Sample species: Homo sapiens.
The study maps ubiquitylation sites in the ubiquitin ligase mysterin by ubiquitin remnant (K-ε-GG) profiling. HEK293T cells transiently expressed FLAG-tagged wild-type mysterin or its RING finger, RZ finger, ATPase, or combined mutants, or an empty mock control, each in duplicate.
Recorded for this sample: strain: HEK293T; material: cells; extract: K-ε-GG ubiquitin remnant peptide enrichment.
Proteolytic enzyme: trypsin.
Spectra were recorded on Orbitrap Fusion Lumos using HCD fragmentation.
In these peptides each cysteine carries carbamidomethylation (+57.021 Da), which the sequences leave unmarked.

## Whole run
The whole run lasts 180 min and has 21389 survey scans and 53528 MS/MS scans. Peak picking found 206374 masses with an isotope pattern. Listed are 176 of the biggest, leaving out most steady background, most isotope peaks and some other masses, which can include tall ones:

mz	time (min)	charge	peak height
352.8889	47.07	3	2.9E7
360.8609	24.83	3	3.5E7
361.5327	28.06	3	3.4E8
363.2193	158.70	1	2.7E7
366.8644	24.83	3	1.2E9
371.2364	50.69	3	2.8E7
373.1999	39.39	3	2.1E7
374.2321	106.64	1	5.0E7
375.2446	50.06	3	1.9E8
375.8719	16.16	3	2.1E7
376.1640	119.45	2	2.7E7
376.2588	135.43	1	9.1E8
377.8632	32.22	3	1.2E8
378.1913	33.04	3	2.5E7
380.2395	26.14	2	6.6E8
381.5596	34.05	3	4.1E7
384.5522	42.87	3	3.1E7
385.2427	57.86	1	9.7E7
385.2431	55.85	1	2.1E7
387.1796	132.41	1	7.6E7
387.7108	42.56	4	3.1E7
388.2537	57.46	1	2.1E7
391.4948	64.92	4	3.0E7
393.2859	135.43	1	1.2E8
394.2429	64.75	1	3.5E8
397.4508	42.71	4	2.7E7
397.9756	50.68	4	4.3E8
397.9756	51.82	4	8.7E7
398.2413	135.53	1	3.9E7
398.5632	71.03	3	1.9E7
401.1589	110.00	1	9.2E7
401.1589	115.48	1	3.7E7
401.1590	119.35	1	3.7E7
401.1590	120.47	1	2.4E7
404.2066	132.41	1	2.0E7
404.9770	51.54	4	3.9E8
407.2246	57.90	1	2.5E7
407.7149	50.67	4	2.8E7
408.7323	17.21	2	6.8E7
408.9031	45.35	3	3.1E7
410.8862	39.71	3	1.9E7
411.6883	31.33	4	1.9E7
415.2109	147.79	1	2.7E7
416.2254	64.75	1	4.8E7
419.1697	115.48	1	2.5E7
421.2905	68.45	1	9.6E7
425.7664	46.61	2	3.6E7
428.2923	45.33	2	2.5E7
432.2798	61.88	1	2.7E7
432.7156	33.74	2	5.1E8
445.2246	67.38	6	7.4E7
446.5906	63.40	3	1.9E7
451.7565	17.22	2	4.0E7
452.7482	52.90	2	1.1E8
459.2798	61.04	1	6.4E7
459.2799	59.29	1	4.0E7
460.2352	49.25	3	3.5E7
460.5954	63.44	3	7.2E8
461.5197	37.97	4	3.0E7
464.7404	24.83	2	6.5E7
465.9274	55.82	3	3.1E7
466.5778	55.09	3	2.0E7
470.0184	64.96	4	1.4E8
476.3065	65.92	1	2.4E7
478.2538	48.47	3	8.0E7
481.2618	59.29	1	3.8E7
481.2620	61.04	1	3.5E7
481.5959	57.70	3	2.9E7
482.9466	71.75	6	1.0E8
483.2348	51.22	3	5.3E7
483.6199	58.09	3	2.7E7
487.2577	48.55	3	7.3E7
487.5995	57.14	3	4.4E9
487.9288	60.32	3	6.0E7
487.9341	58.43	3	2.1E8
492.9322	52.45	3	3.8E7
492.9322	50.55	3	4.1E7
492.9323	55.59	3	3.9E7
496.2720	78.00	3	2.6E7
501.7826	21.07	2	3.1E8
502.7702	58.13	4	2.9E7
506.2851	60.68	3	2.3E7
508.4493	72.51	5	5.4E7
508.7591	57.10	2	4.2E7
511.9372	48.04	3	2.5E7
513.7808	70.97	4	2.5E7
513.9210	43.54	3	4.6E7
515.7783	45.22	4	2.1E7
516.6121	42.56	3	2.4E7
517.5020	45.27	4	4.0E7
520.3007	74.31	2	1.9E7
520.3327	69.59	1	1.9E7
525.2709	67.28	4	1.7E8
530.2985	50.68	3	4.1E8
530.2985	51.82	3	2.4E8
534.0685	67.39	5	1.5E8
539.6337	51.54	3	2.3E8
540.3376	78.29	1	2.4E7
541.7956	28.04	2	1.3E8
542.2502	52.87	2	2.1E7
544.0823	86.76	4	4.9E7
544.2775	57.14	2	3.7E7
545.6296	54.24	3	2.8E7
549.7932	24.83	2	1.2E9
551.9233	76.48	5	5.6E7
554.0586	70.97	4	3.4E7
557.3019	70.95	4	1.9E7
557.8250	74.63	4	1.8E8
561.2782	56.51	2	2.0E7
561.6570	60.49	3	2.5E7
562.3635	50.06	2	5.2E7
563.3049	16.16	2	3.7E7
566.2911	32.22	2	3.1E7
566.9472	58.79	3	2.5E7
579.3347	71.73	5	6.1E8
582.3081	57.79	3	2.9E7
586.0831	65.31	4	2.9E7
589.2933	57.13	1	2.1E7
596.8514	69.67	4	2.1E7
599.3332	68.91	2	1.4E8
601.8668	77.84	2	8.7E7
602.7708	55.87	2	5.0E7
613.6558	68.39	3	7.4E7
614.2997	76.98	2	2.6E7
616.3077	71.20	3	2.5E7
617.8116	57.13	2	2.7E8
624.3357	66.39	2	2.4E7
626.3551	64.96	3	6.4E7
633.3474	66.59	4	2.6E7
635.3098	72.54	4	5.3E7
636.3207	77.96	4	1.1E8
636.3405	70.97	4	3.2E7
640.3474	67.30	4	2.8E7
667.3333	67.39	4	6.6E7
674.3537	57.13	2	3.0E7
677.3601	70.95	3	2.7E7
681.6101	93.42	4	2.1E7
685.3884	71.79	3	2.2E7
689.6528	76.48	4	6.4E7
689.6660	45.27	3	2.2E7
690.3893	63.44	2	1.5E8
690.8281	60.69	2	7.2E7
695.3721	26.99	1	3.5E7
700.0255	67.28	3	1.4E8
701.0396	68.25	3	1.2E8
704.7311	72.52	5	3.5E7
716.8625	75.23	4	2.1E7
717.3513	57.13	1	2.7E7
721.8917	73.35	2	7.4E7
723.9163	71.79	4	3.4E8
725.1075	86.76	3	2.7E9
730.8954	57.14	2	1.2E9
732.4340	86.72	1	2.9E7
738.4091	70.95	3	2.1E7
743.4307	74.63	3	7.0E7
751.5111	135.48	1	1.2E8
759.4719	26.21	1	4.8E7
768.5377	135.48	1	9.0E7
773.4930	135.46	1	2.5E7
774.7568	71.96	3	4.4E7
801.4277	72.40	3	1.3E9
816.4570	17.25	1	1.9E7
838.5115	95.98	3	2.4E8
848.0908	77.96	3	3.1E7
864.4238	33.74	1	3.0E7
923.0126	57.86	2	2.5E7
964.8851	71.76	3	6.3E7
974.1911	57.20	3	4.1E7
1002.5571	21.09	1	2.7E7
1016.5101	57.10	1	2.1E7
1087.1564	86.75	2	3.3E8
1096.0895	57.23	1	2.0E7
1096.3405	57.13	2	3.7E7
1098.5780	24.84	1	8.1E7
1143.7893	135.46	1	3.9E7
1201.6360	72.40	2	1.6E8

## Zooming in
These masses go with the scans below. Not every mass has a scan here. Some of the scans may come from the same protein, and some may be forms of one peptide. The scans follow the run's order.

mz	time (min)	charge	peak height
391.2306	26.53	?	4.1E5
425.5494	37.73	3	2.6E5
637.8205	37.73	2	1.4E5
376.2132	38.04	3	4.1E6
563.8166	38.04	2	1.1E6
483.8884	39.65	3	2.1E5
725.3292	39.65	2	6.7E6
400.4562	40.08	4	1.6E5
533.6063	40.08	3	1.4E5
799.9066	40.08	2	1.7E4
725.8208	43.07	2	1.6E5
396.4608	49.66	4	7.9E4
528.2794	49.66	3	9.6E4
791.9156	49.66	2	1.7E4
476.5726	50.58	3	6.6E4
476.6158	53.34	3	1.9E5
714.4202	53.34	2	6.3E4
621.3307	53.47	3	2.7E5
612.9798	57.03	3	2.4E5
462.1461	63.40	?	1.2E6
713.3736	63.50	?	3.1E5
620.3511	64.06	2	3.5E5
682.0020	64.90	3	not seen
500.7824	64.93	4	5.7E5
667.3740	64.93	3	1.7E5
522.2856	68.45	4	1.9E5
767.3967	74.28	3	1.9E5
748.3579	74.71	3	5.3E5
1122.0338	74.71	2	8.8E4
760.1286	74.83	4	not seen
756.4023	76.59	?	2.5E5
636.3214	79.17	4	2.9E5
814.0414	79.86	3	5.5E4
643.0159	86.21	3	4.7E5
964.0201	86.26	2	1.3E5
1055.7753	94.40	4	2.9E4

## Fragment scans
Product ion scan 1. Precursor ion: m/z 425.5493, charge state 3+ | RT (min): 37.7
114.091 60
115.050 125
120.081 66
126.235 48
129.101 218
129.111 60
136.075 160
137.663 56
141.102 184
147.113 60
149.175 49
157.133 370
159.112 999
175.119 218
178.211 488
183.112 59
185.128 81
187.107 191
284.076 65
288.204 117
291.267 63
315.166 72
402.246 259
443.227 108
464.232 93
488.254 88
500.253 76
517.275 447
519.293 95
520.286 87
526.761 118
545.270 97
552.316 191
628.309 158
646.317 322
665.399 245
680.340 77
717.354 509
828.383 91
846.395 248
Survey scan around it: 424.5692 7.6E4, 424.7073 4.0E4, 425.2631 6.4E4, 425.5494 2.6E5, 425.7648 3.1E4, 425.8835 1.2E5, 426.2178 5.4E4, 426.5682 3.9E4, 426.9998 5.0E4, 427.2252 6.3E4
Rank 1: SVK[+114.0429]EAEDNIR
Conf.: 99%
What each peak is: y(1) +R 175.119, y(2) +I 288.204, y(3) +N 402.246, y(4) +D 517.275, y(5) +E 646.317, y(6) +A 717.354, y(7) +E 846.395, b(2) +SV 187.107, b(5)^2 +K[+114.0429]EA 315.166, y(4)-17 500.253, y(5)-18 628.309, y(7)-18 828.383, a(2) 159.112, int. K[+114.0429]EA 443.227

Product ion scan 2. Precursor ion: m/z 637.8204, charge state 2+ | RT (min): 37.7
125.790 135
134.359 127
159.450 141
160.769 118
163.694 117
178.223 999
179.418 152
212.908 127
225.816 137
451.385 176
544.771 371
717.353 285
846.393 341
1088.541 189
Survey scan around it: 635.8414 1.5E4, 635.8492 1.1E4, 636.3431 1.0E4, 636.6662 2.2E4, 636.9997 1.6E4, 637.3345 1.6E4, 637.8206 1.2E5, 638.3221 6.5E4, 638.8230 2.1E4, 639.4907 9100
Rank 1: SVK[+114.0429]EAEDNIR
Conf.: 90%
What each peak is: y(6) 717.353, y(7) +E 846.393, y(8) +K[+114.0429] 1088.541, y(8)^2 544.771

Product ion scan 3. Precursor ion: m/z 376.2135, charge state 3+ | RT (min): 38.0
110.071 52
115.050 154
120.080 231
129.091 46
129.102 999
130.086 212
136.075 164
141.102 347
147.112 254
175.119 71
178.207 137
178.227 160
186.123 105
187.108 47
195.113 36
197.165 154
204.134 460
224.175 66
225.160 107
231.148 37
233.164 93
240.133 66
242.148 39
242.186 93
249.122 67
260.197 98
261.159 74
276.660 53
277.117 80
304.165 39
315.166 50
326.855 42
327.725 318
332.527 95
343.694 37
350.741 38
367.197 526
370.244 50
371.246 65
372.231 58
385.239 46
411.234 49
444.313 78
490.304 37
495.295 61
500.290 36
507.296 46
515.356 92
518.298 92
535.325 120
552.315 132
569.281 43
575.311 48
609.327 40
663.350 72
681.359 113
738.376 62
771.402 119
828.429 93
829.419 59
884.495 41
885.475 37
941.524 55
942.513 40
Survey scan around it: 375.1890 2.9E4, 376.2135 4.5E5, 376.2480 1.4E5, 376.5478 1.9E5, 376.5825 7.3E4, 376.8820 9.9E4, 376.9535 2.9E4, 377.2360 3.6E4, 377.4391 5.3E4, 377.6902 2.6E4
Rank 1: KLFEK[+114.0429]YGK
Conf.: 99%
What each peak is: y(1) +K 147.112, y(2) +G 204.134, y(3) +Y 367.197, y(4) +K[+114.0429] 609.327, y(5) +E 738.376, b(2) +KL 242.186, b(4) +FE 518.298, y(1)-18 129.102, y(1)-17 130.086, y(2)-17 187.108, b(2)-18 224.175, b(2)-17 225.160, b(3)-18 371.246, b(3)-17 372.231, b(3)-18^2 186.123, b(4)-18 500.290, a(4) 490.304, imm F 120.080, imm Y 136.075

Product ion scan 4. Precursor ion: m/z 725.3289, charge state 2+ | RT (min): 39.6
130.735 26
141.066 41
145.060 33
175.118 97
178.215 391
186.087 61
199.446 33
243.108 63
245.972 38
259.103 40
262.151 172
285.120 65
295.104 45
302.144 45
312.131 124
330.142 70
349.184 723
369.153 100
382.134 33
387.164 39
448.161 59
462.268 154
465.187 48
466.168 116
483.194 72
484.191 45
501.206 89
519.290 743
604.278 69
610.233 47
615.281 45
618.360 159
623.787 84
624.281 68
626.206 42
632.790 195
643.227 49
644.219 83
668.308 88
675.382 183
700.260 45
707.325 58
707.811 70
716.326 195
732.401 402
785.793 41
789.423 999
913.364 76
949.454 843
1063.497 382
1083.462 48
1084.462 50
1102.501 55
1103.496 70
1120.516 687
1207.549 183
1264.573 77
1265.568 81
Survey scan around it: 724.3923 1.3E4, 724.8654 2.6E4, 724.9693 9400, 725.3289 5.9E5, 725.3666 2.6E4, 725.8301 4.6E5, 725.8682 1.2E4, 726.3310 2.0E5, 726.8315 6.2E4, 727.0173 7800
Rank 1: GGAGSGNCGGGVGISSR
Conf.: 99%
What each peak is: y(1) +R 175.118, y(2) +S 262.151, y(3) +S 349.184, y(4) +I 462.268, y(5) +G 519.290, y(6) +V 618.360, y(7) +G 675.382, y(8) +G 732.401, y(9) +G 789.423, y(10) +C 949.454, y(11) +N 1063.497, y(12) +G 1120.516, y(13) +S 1207.549, y(13)^2 604.278, y(14) +G 1264.573, y(14)^2 632.790, y(15)^2 +A 668.308, b(3) +GGA 186.087, b(4) +G 243.108, b(5) +S 330.142, b(6) +G 387.164, b(7) +N 501.206, y(12)-18 1102.501, y(12)-17 1103.496, y(14)-18^2 623.787, y(14)-17^2 624.281, b(5)-18 312.131, b(6)-18 369.153, b(7)-18 483.194, b(8)-18 643.227, b(12)-18 913.364, b(14)-18 1083.462, a(5) 302.144, precursor-18^2 716.326, int. GS 145.060, int. SGN 259.103, b(14)-18 M+1 1084.462, y(14) M+1 1265.568

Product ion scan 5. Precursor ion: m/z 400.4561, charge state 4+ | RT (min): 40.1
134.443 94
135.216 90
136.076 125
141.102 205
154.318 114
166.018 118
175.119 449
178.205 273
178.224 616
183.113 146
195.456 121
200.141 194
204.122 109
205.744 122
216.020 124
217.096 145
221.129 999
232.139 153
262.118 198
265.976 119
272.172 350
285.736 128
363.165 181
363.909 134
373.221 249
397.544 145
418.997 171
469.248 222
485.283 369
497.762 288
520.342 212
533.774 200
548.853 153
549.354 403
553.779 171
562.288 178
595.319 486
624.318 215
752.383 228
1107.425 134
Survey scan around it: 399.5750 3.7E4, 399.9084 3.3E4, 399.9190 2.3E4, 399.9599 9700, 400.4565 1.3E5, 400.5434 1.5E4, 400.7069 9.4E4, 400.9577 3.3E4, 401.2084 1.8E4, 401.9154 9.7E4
Rank 1: TFNLEK[+114.0429]QNHTPR
Conf.: 99%
What each peak is: y(1) +R 175.119, y(2) +P 272.172, y(3) +T 373.221, y(5) +NH 624.318, y(6) +Q 752.383, y(7)^2 +K[+114.0429] 497.762, y(8)^2 +E 562.288, b(3) +TFN 363.165, y(8)-17^2 553.779, a(2) 221.129

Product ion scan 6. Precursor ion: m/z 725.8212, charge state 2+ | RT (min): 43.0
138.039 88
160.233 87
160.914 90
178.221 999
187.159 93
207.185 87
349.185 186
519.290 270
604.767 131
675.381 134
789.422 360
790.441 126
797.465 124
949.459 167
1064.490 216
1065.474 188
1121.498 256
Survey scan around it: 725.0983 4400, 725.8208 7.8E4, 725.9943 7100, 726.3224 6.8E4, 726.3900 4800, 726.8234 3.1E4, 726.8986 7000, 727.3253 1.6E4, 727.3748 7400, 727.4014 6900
Compared with scan 4, the neutral mass is about 0.98 Da heavier. The peaks in common include scan 4's y(3), y(5), y(7), y(9) and y(10). Shifted by that mass, divided by the ion's charge: scan 4's y(11) to 1064.490, y(12) to 1121.498, y(13)^2 to 604.767.
Rank 1: GGAGSGN[+0.9840]CGGGVGISSR
Conf.: 99%
What each peak is: y(3) +SSR 349.185, y(5) +GI 519.290, y(7) +GV 675.381, y(9) +GG 789.422, y(10) +C 949.459, y(11) +N[+0.9840] 1064.490, y(12) +G 1121.498, y(13)^2 +S 604.767

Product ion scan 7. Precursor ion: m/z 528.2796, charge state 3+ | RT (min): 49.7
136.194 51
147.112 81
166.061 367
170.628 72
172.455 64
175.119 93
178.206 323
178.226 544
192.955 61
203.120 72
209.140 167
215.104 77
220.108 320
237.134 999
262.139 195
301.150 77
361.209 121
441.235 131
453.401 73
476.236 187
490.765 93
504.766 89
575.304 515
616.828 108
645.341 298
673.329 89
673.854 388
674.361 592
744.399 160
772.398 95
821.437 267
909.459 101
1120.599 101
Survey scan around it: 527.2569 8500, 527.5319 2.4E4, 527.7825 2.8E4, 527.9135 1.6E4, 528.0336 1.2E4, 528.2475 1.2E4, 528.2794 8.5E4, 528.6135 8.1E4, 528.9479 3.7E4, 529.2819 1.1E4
Rank 1: VHPEGK[+114.0429]FVVDVDK
Conf.: 99%
What each peak is: y(1) +K 147.112, y(2) +D 262.139, y(3) +V 361.209, y(4) +D 476.236, y(5) +V 575.304, y(6) +V 674.361, y(7) +F 821.437, y(9) +GK[+114.0429] 1120.599, y(11)^2 +PE 673.854, b(2) +VH 237.134, b(7) 909.459, b(8)^2 +V 504.766, a(2) 209.140, int. VD 215.104, int. PEGK[+114.0429]F 673.329, int. PEGK[+114.0429]FV 772.398

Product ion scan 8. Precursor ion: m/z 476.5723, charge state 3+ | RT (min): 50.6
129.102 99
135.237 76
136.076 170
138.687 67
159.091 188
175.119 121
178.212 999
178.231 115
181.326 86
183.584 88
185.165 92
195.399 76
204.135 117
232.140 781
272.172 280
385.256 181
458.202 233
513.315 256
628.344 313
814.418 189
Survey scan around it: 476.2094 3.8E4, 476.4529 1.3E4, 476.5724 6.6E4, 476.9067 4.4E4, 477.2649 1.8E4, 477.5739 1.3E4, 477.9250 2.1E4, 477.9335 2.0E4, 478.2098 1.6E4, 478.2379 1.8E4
Rank 1: NK[+114.0429]EQWDQLPR
Conf.: 99%
What each peak is: y(1) +R 175.119, y(2) +P 272.172, y(3) +L 385.256, y(4) +Q 513.315, y(5) +D 628.344, y(6) +W 814.418, b(6)^2 458.202, imm W 159.091

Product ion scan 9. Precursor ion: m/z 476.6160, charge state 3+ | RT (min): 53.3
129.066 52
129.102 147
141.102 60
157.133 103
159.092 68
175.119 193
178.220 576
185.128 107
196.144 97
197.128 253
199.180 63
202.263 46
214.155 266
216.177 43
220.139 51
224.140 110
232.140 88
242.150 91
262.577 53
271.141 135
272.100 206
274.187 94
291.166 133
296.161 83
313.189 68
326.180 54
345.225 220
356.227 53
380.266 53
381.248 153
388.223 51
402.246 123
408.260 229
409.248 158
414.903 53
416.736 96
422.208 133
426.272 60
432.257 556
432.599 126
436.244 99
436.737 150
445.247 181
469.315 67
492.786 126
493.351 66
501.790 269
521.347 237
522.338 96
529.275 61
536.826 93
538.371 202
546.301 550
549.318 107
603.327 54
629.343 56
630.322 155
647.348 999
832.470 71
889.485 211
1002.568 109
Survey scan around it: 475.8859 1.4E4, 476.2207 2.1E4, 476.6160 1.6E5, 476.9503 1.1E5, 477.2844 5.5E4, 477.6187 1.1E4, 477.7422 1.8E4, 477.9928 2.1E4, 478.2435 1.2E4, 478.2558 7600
Rank 1: QLALLK[+114.0429]TNSAVR
Conf.: 99%
What each peak is: y(1) +R 175.119, y(2) +V 274.187, y(3) +A 345.225, y(4) +S 432.257, y(5) +N 546.301, y(6) +T 647.348, y(7) +K[+114.0429] 889.485, y(7)^2 445.247, y(8) +L 1002.568, y(8)^2 501.790, b(2) +QL 242.150, b(3) +A 313.189, b(4) +L 426.272, y(5)-17 529.275, y(6)-18 629.343, y(6)-17 630.322, y(7)-18^2 436.244, y(7)-17^2 436.737, y(8)-18^2 492.786, b(2)-18 224.140, b(3)-17 296.161, b(4)-18 408.260, b(4)-17 409.248, b(5)-18 521.347, a(2) 214.155, int. LA-28 157.133, int. LA 185.128, int. LLK[+114.0429] 469.315

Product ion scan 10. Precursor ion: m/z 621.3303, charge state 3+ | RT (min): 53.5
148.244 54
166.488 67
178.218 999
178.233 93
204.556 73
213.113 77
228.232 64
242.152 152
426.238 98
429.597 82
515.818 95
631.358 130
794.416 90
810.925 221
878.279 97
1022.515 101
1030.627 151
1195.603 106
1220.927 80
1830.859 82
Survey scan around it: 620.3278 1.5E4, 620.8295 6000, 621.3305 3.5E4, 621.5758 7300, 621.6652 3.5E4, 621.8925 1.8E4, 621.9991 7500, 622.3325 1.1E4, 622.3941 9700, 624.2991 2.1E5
Rank 1: LQPSQLSSNLYNK[+114.0429]QK
Conf.: 85%
What each peak is: y(4) 631.358, y(5) +Y 794.416, y(9) 1195.603, y(13)^2 810.925, b(2) +LQ 242.152, b(4) +PS 426.238

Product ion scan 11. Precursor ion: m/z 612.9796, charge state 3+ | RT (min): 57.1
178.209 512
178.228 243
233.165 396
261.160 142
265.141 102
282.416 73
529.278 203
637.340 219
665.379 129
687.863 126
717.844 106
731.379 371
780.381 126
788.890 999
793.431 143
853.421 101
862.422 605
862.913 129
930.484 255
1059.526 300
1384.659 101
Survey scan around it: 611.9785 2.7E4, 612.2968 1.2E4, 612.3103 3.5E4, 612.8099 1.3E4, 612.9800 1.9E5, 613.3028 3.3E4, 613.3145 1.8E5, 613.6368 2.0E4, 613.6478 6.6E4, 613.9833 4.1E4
Rank 1: LFDSTTLEHQK[+114.0429]TFR
Conf.: 99%
What each peak is: y(4) 665.379, y(5) +Q 793.431, y(6) +H 930.484, y(7) +E 1059.526, y(9)^2 +TL 637.340, y(10)^2 +T 687.863, y(11)^2 +S 731.379, y(12)^2 +D 788.890, y(13)^2 +F 862.422, b(2) +LF 261.160, y(12)-17^2 780.381, y(13)-18^2 853.421, a(2) 233.165

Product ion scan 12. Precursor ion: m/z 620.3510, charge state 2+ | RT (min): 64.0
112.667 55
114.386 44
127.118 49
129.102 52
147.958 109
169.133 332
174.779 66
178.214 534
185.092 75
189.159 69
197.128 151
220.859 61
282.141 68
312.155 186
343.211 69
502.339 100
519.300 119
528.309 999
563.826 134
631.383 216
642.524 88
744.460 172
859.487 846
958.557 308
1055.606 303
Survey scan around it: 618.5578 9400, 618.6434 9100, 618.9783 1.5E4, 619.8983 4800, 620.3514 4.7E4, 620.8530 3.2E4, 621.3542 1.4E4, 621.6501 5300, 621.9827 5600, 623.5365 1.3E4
Rank 1: [+42.0106]-AAPVDLELK[+114.0429]K
Conf.: 90%
Could also be: [+42.0106]-AAPVDLELKK[+114.0429], probability 5%
The peaks do not settle the modification site.
What each peak is (top candidate): y(3) +LK[+114.0429]K 502.339, y(4) +E 631.383, y(5) +L 744.460, y(6) +D 859.487, y(7) +V 958.557, y(8) +P 1055.606, y(8)^2 528.309, y(9)^2 +A 563.826, b(2) +[+42.0106]-AA 185.092, b(3) +P 282.141, y(1)-18 129.102, y(8)-18^2 519.300, int. PV-28 169.133, int. PV 197.128, int. PVD 312.155

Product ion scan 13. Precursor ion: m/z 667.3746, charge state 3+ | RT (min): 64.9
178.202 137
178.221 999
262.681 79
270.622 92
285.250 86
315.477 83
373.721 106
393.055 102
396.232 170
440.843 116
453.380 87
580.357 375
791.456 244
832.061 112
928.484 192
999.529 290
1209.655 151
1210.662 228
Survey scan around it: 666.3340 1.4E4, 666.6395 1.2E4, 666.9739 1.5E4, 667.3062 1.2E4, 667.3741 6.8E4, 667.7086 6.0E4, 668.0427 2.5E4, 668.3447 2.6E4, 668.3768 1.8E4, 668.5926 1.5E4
Rank 1: LRPVNPNPLATK[+114.0429]GSFFK
Conf.: 85%
What each peak is: y(7) 928.484, y(8) +A 999.529, y(10) +PL 1209.655, b(5) 580.357, b(7) +PN 791.456, b(7)^2 396.232

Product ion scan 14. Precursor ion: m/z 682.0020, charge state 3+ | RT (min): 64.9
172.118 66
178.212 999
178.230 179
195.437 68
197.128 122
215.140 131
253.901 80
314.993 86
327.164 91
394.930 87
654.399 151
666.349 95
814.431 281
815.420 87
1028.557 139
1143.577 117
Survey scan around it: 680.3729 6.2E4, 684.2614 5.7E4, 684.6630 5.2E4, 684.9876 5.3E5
Rank 1: ELEASEELDTICPK[+114.0429]APK
Conf.: 65%
Could also be: ELEASEELDTICPKAPK[+114.0429], probability 20%
The peaks do not settle the modification site.
What each peak is (top candidate): y(5) 654.399, y(6) +C 814.431, y(8) +TI 1028.557, y(9) +D 1143.577, a(2) 215.140

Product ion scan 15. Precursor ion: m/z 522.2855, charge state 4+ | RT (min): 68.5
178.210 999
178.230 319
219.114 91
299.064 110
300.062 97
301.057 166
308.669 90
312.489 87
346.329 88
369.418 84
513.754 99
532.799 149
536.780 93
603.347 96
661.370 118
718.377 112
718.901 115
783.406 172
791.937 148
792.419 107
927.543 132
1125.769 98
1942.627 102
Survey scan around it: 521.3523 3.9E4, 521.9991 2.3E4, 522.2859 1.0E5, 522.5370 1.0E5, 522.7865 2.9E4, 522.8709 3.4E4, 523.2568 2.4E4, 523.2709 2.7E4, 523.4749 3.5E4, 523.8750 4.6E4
Rank 1: ATLAFFNSAVHNK[+114.0429]PSLVR
Conf.: 60%
What each peak is: y(7) 927.543, y(8)^2 +H 532.799, y(11)^2 +SAV 661.370, y(13)^2 +FN 791.937, y(13)-17^2 783.406

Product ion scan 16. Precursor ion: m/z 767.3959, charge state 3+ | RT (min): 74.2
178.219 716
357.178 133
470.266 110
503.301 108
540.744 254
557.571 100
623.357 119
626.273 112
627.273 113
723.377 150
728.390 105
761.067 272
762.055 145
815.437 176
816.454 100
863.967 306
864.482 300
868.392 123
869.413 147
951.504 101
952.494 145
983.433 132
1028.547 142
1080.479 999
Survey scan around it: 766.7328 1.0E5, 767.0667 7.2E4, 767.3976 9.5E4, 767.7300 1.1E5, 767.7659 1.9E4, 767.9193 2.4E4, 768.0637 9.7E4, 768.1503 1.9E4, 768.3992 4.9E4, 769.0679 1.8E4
Rank 1: VPSPK[+114.0429]VVLASQPDLECGFSR
Conf.: 90%
What each peak is: y(5) 626.273, y(7) +LE 868.392, y(8) +D 983.433, y(9) +P 1080.479, y(9)^2 540.744, b(5) 623.357, b(9)^2 503.301

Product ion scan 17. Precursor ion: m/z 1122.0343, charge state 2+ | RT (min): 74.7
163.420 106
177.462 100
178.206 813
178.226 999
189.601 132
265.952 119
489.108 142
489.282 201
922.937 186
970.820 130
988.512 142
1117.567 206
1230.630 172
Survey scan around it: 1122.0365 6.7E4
Rank 1: [+42.0106]-ALDGPEQMELEEGK[+114.0429]AGSGLR
Conf.: 90%
What each peak is: y(5) 489.282, y(9) 988.512, y(10) +E 1117.567, y(11) +L 1230.630, y(16)^2 922.937

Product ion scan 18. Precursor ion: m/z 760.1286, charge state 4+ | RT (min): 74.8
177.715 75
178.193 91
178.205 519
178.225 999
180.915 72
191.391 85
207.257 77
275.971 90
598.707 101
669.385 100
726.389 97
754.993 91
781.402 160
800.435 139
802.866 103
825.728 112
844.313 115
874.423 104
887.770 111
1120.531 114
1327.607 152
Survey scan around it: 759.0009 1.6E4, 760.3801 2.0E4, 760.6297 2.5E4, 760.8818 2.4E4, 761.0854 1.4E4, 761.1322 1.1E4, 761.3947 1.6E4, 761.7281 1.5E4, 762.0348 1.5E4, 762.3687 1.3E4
Rank 1: K[+114.0429]IAELMPGASGAEVK[+114.0429]GVCTEAGMYALR
Conf.: 35%
What each peak is: y(7) 781.402, y(12) 1327.607, b(5) 669.385, b(6) +M 800.435, b(20)-17^2 1120.531

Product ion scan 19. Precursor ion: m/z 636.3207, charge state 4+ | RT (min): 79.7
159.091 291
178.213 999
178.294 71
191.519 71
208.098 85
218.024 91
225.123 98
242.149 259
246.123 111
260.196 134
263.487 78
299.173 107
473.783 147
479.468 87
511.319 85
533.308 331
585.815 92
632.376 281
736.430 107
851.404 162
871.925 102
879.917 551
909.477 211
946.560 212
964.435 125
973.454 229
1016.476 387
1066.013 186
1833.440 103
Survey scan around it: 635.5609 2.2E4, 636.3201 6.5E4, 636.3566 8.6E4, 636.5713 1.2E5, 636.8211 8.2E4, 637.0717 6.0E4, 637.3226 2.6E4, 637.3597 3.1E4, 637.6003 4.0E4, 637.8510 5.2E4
Rank 1: unknown

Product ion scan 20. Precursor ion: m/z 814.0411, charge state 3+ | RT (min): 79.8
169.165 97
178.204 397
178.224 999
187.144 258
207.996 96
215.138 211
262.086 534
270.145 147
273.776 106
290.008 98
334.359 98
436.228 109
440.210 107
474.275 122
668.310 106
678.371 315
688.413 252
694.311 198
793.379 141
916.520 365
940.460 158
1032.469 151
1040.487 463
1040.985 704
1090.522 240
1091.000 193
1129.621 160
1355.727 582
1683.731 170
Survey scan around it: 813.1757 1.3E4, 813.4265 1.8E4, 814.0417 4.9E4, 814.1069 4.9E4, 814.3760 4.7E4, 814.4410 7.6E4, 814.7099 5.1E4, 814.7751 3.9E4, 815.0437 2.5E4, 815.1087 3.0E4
Rank 1: TCVPADINK[+114.0429]EEEFVEEFNR
Conf.: 90%
What each peak is: y(3) +FNR 436.228, y(5) +EE 694.311, y(6) +V 793.379, y(7) +F 940.460, y(12) 1683.731, y(16)^2 1040.487, b(2) +TC 262.086, y(16)^2 M+1 1040.985

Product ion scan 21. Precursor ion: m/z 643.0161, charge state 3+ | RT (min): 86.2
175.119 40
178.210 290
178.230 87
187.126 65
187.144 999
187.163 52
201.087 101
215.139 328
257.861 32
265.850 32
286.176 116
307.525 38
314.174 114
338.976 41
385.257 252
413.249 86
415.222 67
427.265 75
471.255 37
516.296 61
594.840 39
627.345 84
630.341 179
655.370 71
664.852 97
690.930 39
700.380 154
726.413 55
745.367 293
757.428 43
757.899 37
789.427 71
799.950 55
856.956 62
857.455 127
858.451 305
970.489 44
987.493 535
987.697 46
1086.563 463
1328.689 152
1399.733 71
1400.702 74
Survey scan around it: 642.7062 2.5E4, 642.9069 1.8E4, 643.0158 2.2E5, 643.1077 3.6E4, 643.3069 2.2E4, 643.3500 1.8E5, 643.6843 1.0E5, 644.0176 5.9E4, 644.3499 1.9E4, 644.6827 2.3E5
Rank 1: TLAEIAK[+114.0429]VELDNMPLR
Conf.: 99%
What each peak is: y(1) +R 175.119, y(3) +PL 385.257, y(4) +M 516.296, y(5) +N 630.341, y(6) +D 745.367, y(7) +L 858.451, y(8) +E 987.493, y(9) +V 1086.563, y(10) +K[+114.0429] 1328.689, y(10)^2 664.852, y(11) +A 1399.733, y(11)^2 700.380, y(14)^2 +AEI 856.956, b(2) +TL 215.139, b(3) +A 286.176, b(4) +E 415.222, a(2) 187.144, int. AE 201.087, int. AK[+114.0429]V 413.249, int. IAK[+114.0429] 427.265, int. K[+114.0429]VE 471.255, y(14)^2 M+1 857.455

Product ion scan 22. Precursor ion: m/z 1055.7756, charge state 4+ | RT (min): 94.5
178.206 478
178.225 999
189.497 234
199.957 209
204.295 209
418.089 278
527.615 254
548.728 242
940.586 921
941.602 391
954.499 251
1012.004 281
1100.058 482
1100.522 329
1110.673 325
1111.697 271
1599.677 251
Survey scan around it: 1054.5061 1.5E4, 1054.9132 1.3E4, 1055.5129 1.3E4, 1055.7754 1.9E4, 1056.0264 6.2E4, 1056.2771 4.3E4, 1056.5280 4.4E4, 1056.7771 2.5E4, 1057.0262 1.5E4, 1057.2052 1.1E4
Rank 1: CSEGSFLLTTFPRPVTVEPM[+15.9949]DQLDDEEGLPEK[+114.0429]LVIK
Conf.: 55%
Could also be: CSEGSFLLTTFPRPVTVEPM[+15.9949]DQLDDEEGLPEKLVIK[+114.0429], probability 5%
The peaks do not settle the modification site.
What each peak is (top candidate): y(7) 940.586, y(9) +GL 1110.673, y(18)^2 1100.058

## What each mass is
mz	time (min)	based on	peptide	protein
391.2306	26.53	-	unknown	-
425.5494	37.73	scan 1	SVK[+114.0429]EAEDNIR	PFDN1
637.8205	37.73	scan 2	SVK[+114.0429]EAEDNIR	PFDN1
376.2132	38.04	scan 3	KLFEK[+114.0429]YGK	NONO
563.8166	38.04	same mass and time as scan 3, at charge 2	KLFEK[+114.0429]YGK	NONO
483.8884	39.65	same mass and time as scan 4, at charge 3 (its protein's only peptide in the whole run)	GGAGSGNCGGGVGISSR	ZNF654 (rests on one peptide)
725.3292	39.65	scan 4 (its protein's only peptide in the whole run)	GGAGSGNCGGGVGISSR	ZNF654 (rests on one peptide)
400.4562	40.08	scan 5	TFNLEK[+114.0429]QNHTPR	NONO
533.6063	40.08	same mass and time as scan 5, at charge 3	TFNLEK[+114.0429]QNHTPR	NONO
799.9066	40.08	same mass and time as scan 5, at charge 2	TFNLEK[+114.0429]QNHTPR	NONO
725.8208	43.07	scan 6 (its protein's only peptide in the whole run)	GGAGSGN[+0.9840]CGGGVGISSR	ZNF654 (rests on one peptide)
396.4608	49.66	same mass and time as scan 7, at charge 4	VHPEGK[+114.0429]FVVDVDK	PSMC5
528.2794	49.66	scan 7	VHPEGK[+114.0429]FVVDVDK	PSMC5
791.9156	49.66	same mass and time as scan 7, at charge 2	VHPEGK[+114.0429]FVVDVDK	PSMC5
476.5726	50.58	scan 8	NK[+114.0429]EQWDQLPR	UBE4B
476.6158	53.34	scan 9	QLALLK[+114.0429]TNSAVR	EIF3I
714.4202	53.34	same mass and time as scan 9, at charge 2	QLALLK[+114.0429]TNSAVR	EIF3I
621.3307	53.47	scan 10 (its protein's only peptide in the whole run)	LQPSQLSSNLYNK[+114.0429]QK	SACS (rests on one peptide)
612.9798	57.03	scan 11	LFDSTTLEHQK[+114.0429]TFR	EIF3I
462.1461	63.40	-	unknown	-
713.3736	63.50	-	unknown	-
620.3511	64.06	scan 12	[+42.0106]-AAPVDLELK[+114.0429]K (site uncertain)	PFDN1
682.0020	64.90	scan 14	ELEASEELDTICPK[+114.0429]APK (site uncertain)	GLRX3
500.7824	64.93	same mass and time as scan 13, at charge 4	LRPVNPNPLATK[+114.0429]GSFFK	FXR2
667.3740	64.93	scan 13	LRPVNPNPLATK[+114.0429]GSFFK	FXR2
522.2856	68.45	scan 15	ATLAFFNSAVHNK[+114.0429]PSLVR (uncertain)	CAND2, if the peptide is right
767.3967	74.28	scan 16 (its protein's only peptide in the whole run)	VPSPK[+114.0429]VVLASQPDLECGFSR	CPSF2 (rests on one peptide)
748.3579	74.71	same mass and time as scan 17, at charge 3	[+42.0106]-ALDGPEQMELEEGK[+114.0429]AGSGLR	PSMC5
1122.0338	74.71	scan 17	[+42.0106]-ALDGPEQMELEEGK[+114.0429]AGSGLR	PSMC5
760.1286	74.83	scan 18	K[+114.0429]IAELMPGASGAEVK[+114.0429]GVCTEAGMYALR (only a guess)	PSMC5, if the peptide is right
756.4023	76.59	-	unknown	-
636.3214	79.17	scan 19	unknown	-
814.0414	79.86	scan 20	TCVPADINK[+114.0429]EEEFVEEFNR	XIAP
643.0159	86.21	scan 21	TLAEIAK[+114.0429]VELDNMPLR	NONO
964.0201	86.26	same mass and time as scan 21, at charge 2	TLAEIAK[+114.0429]VELDNMPLR	NONO
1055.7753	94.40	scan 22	CSEGSFLLTTFPRPVTVEPM[+15.9949]DQLDDEEGLPEK[+114.0429]LVIK (uncertain)	NONO, if the peptide is right

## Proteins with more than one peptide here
- Scans 1, 2 and 12: 2 peptides of Prefoldin subunit 1 (PFDN1, O60925). These scans cover residues 2-11 and 104-113 of its 122 residues.
- Scans 3, 5 and 21: 3 peptides of Non-POU domain-containing octamer-binding protein (NONO, Q15233). These scans cover residues 6-17, 92-99 and 120-135 of its 471 residues. Scan 22 may belong here too.
- Scans 7 and 17: 2 peptides of 26S proteasome regulatory subunit 8 (PSMC5, P62195). These scans cover residues 2-21 and 89-101 of its 406 residues. Scan 18 may belong here too.
- Scans 9 and 11: 2 peptides of Eukaryotic translation initiation factor 3 subunit I (EIF3I, Q13347). These scans cover residues 86-97 and 214-227 of its 325 residues.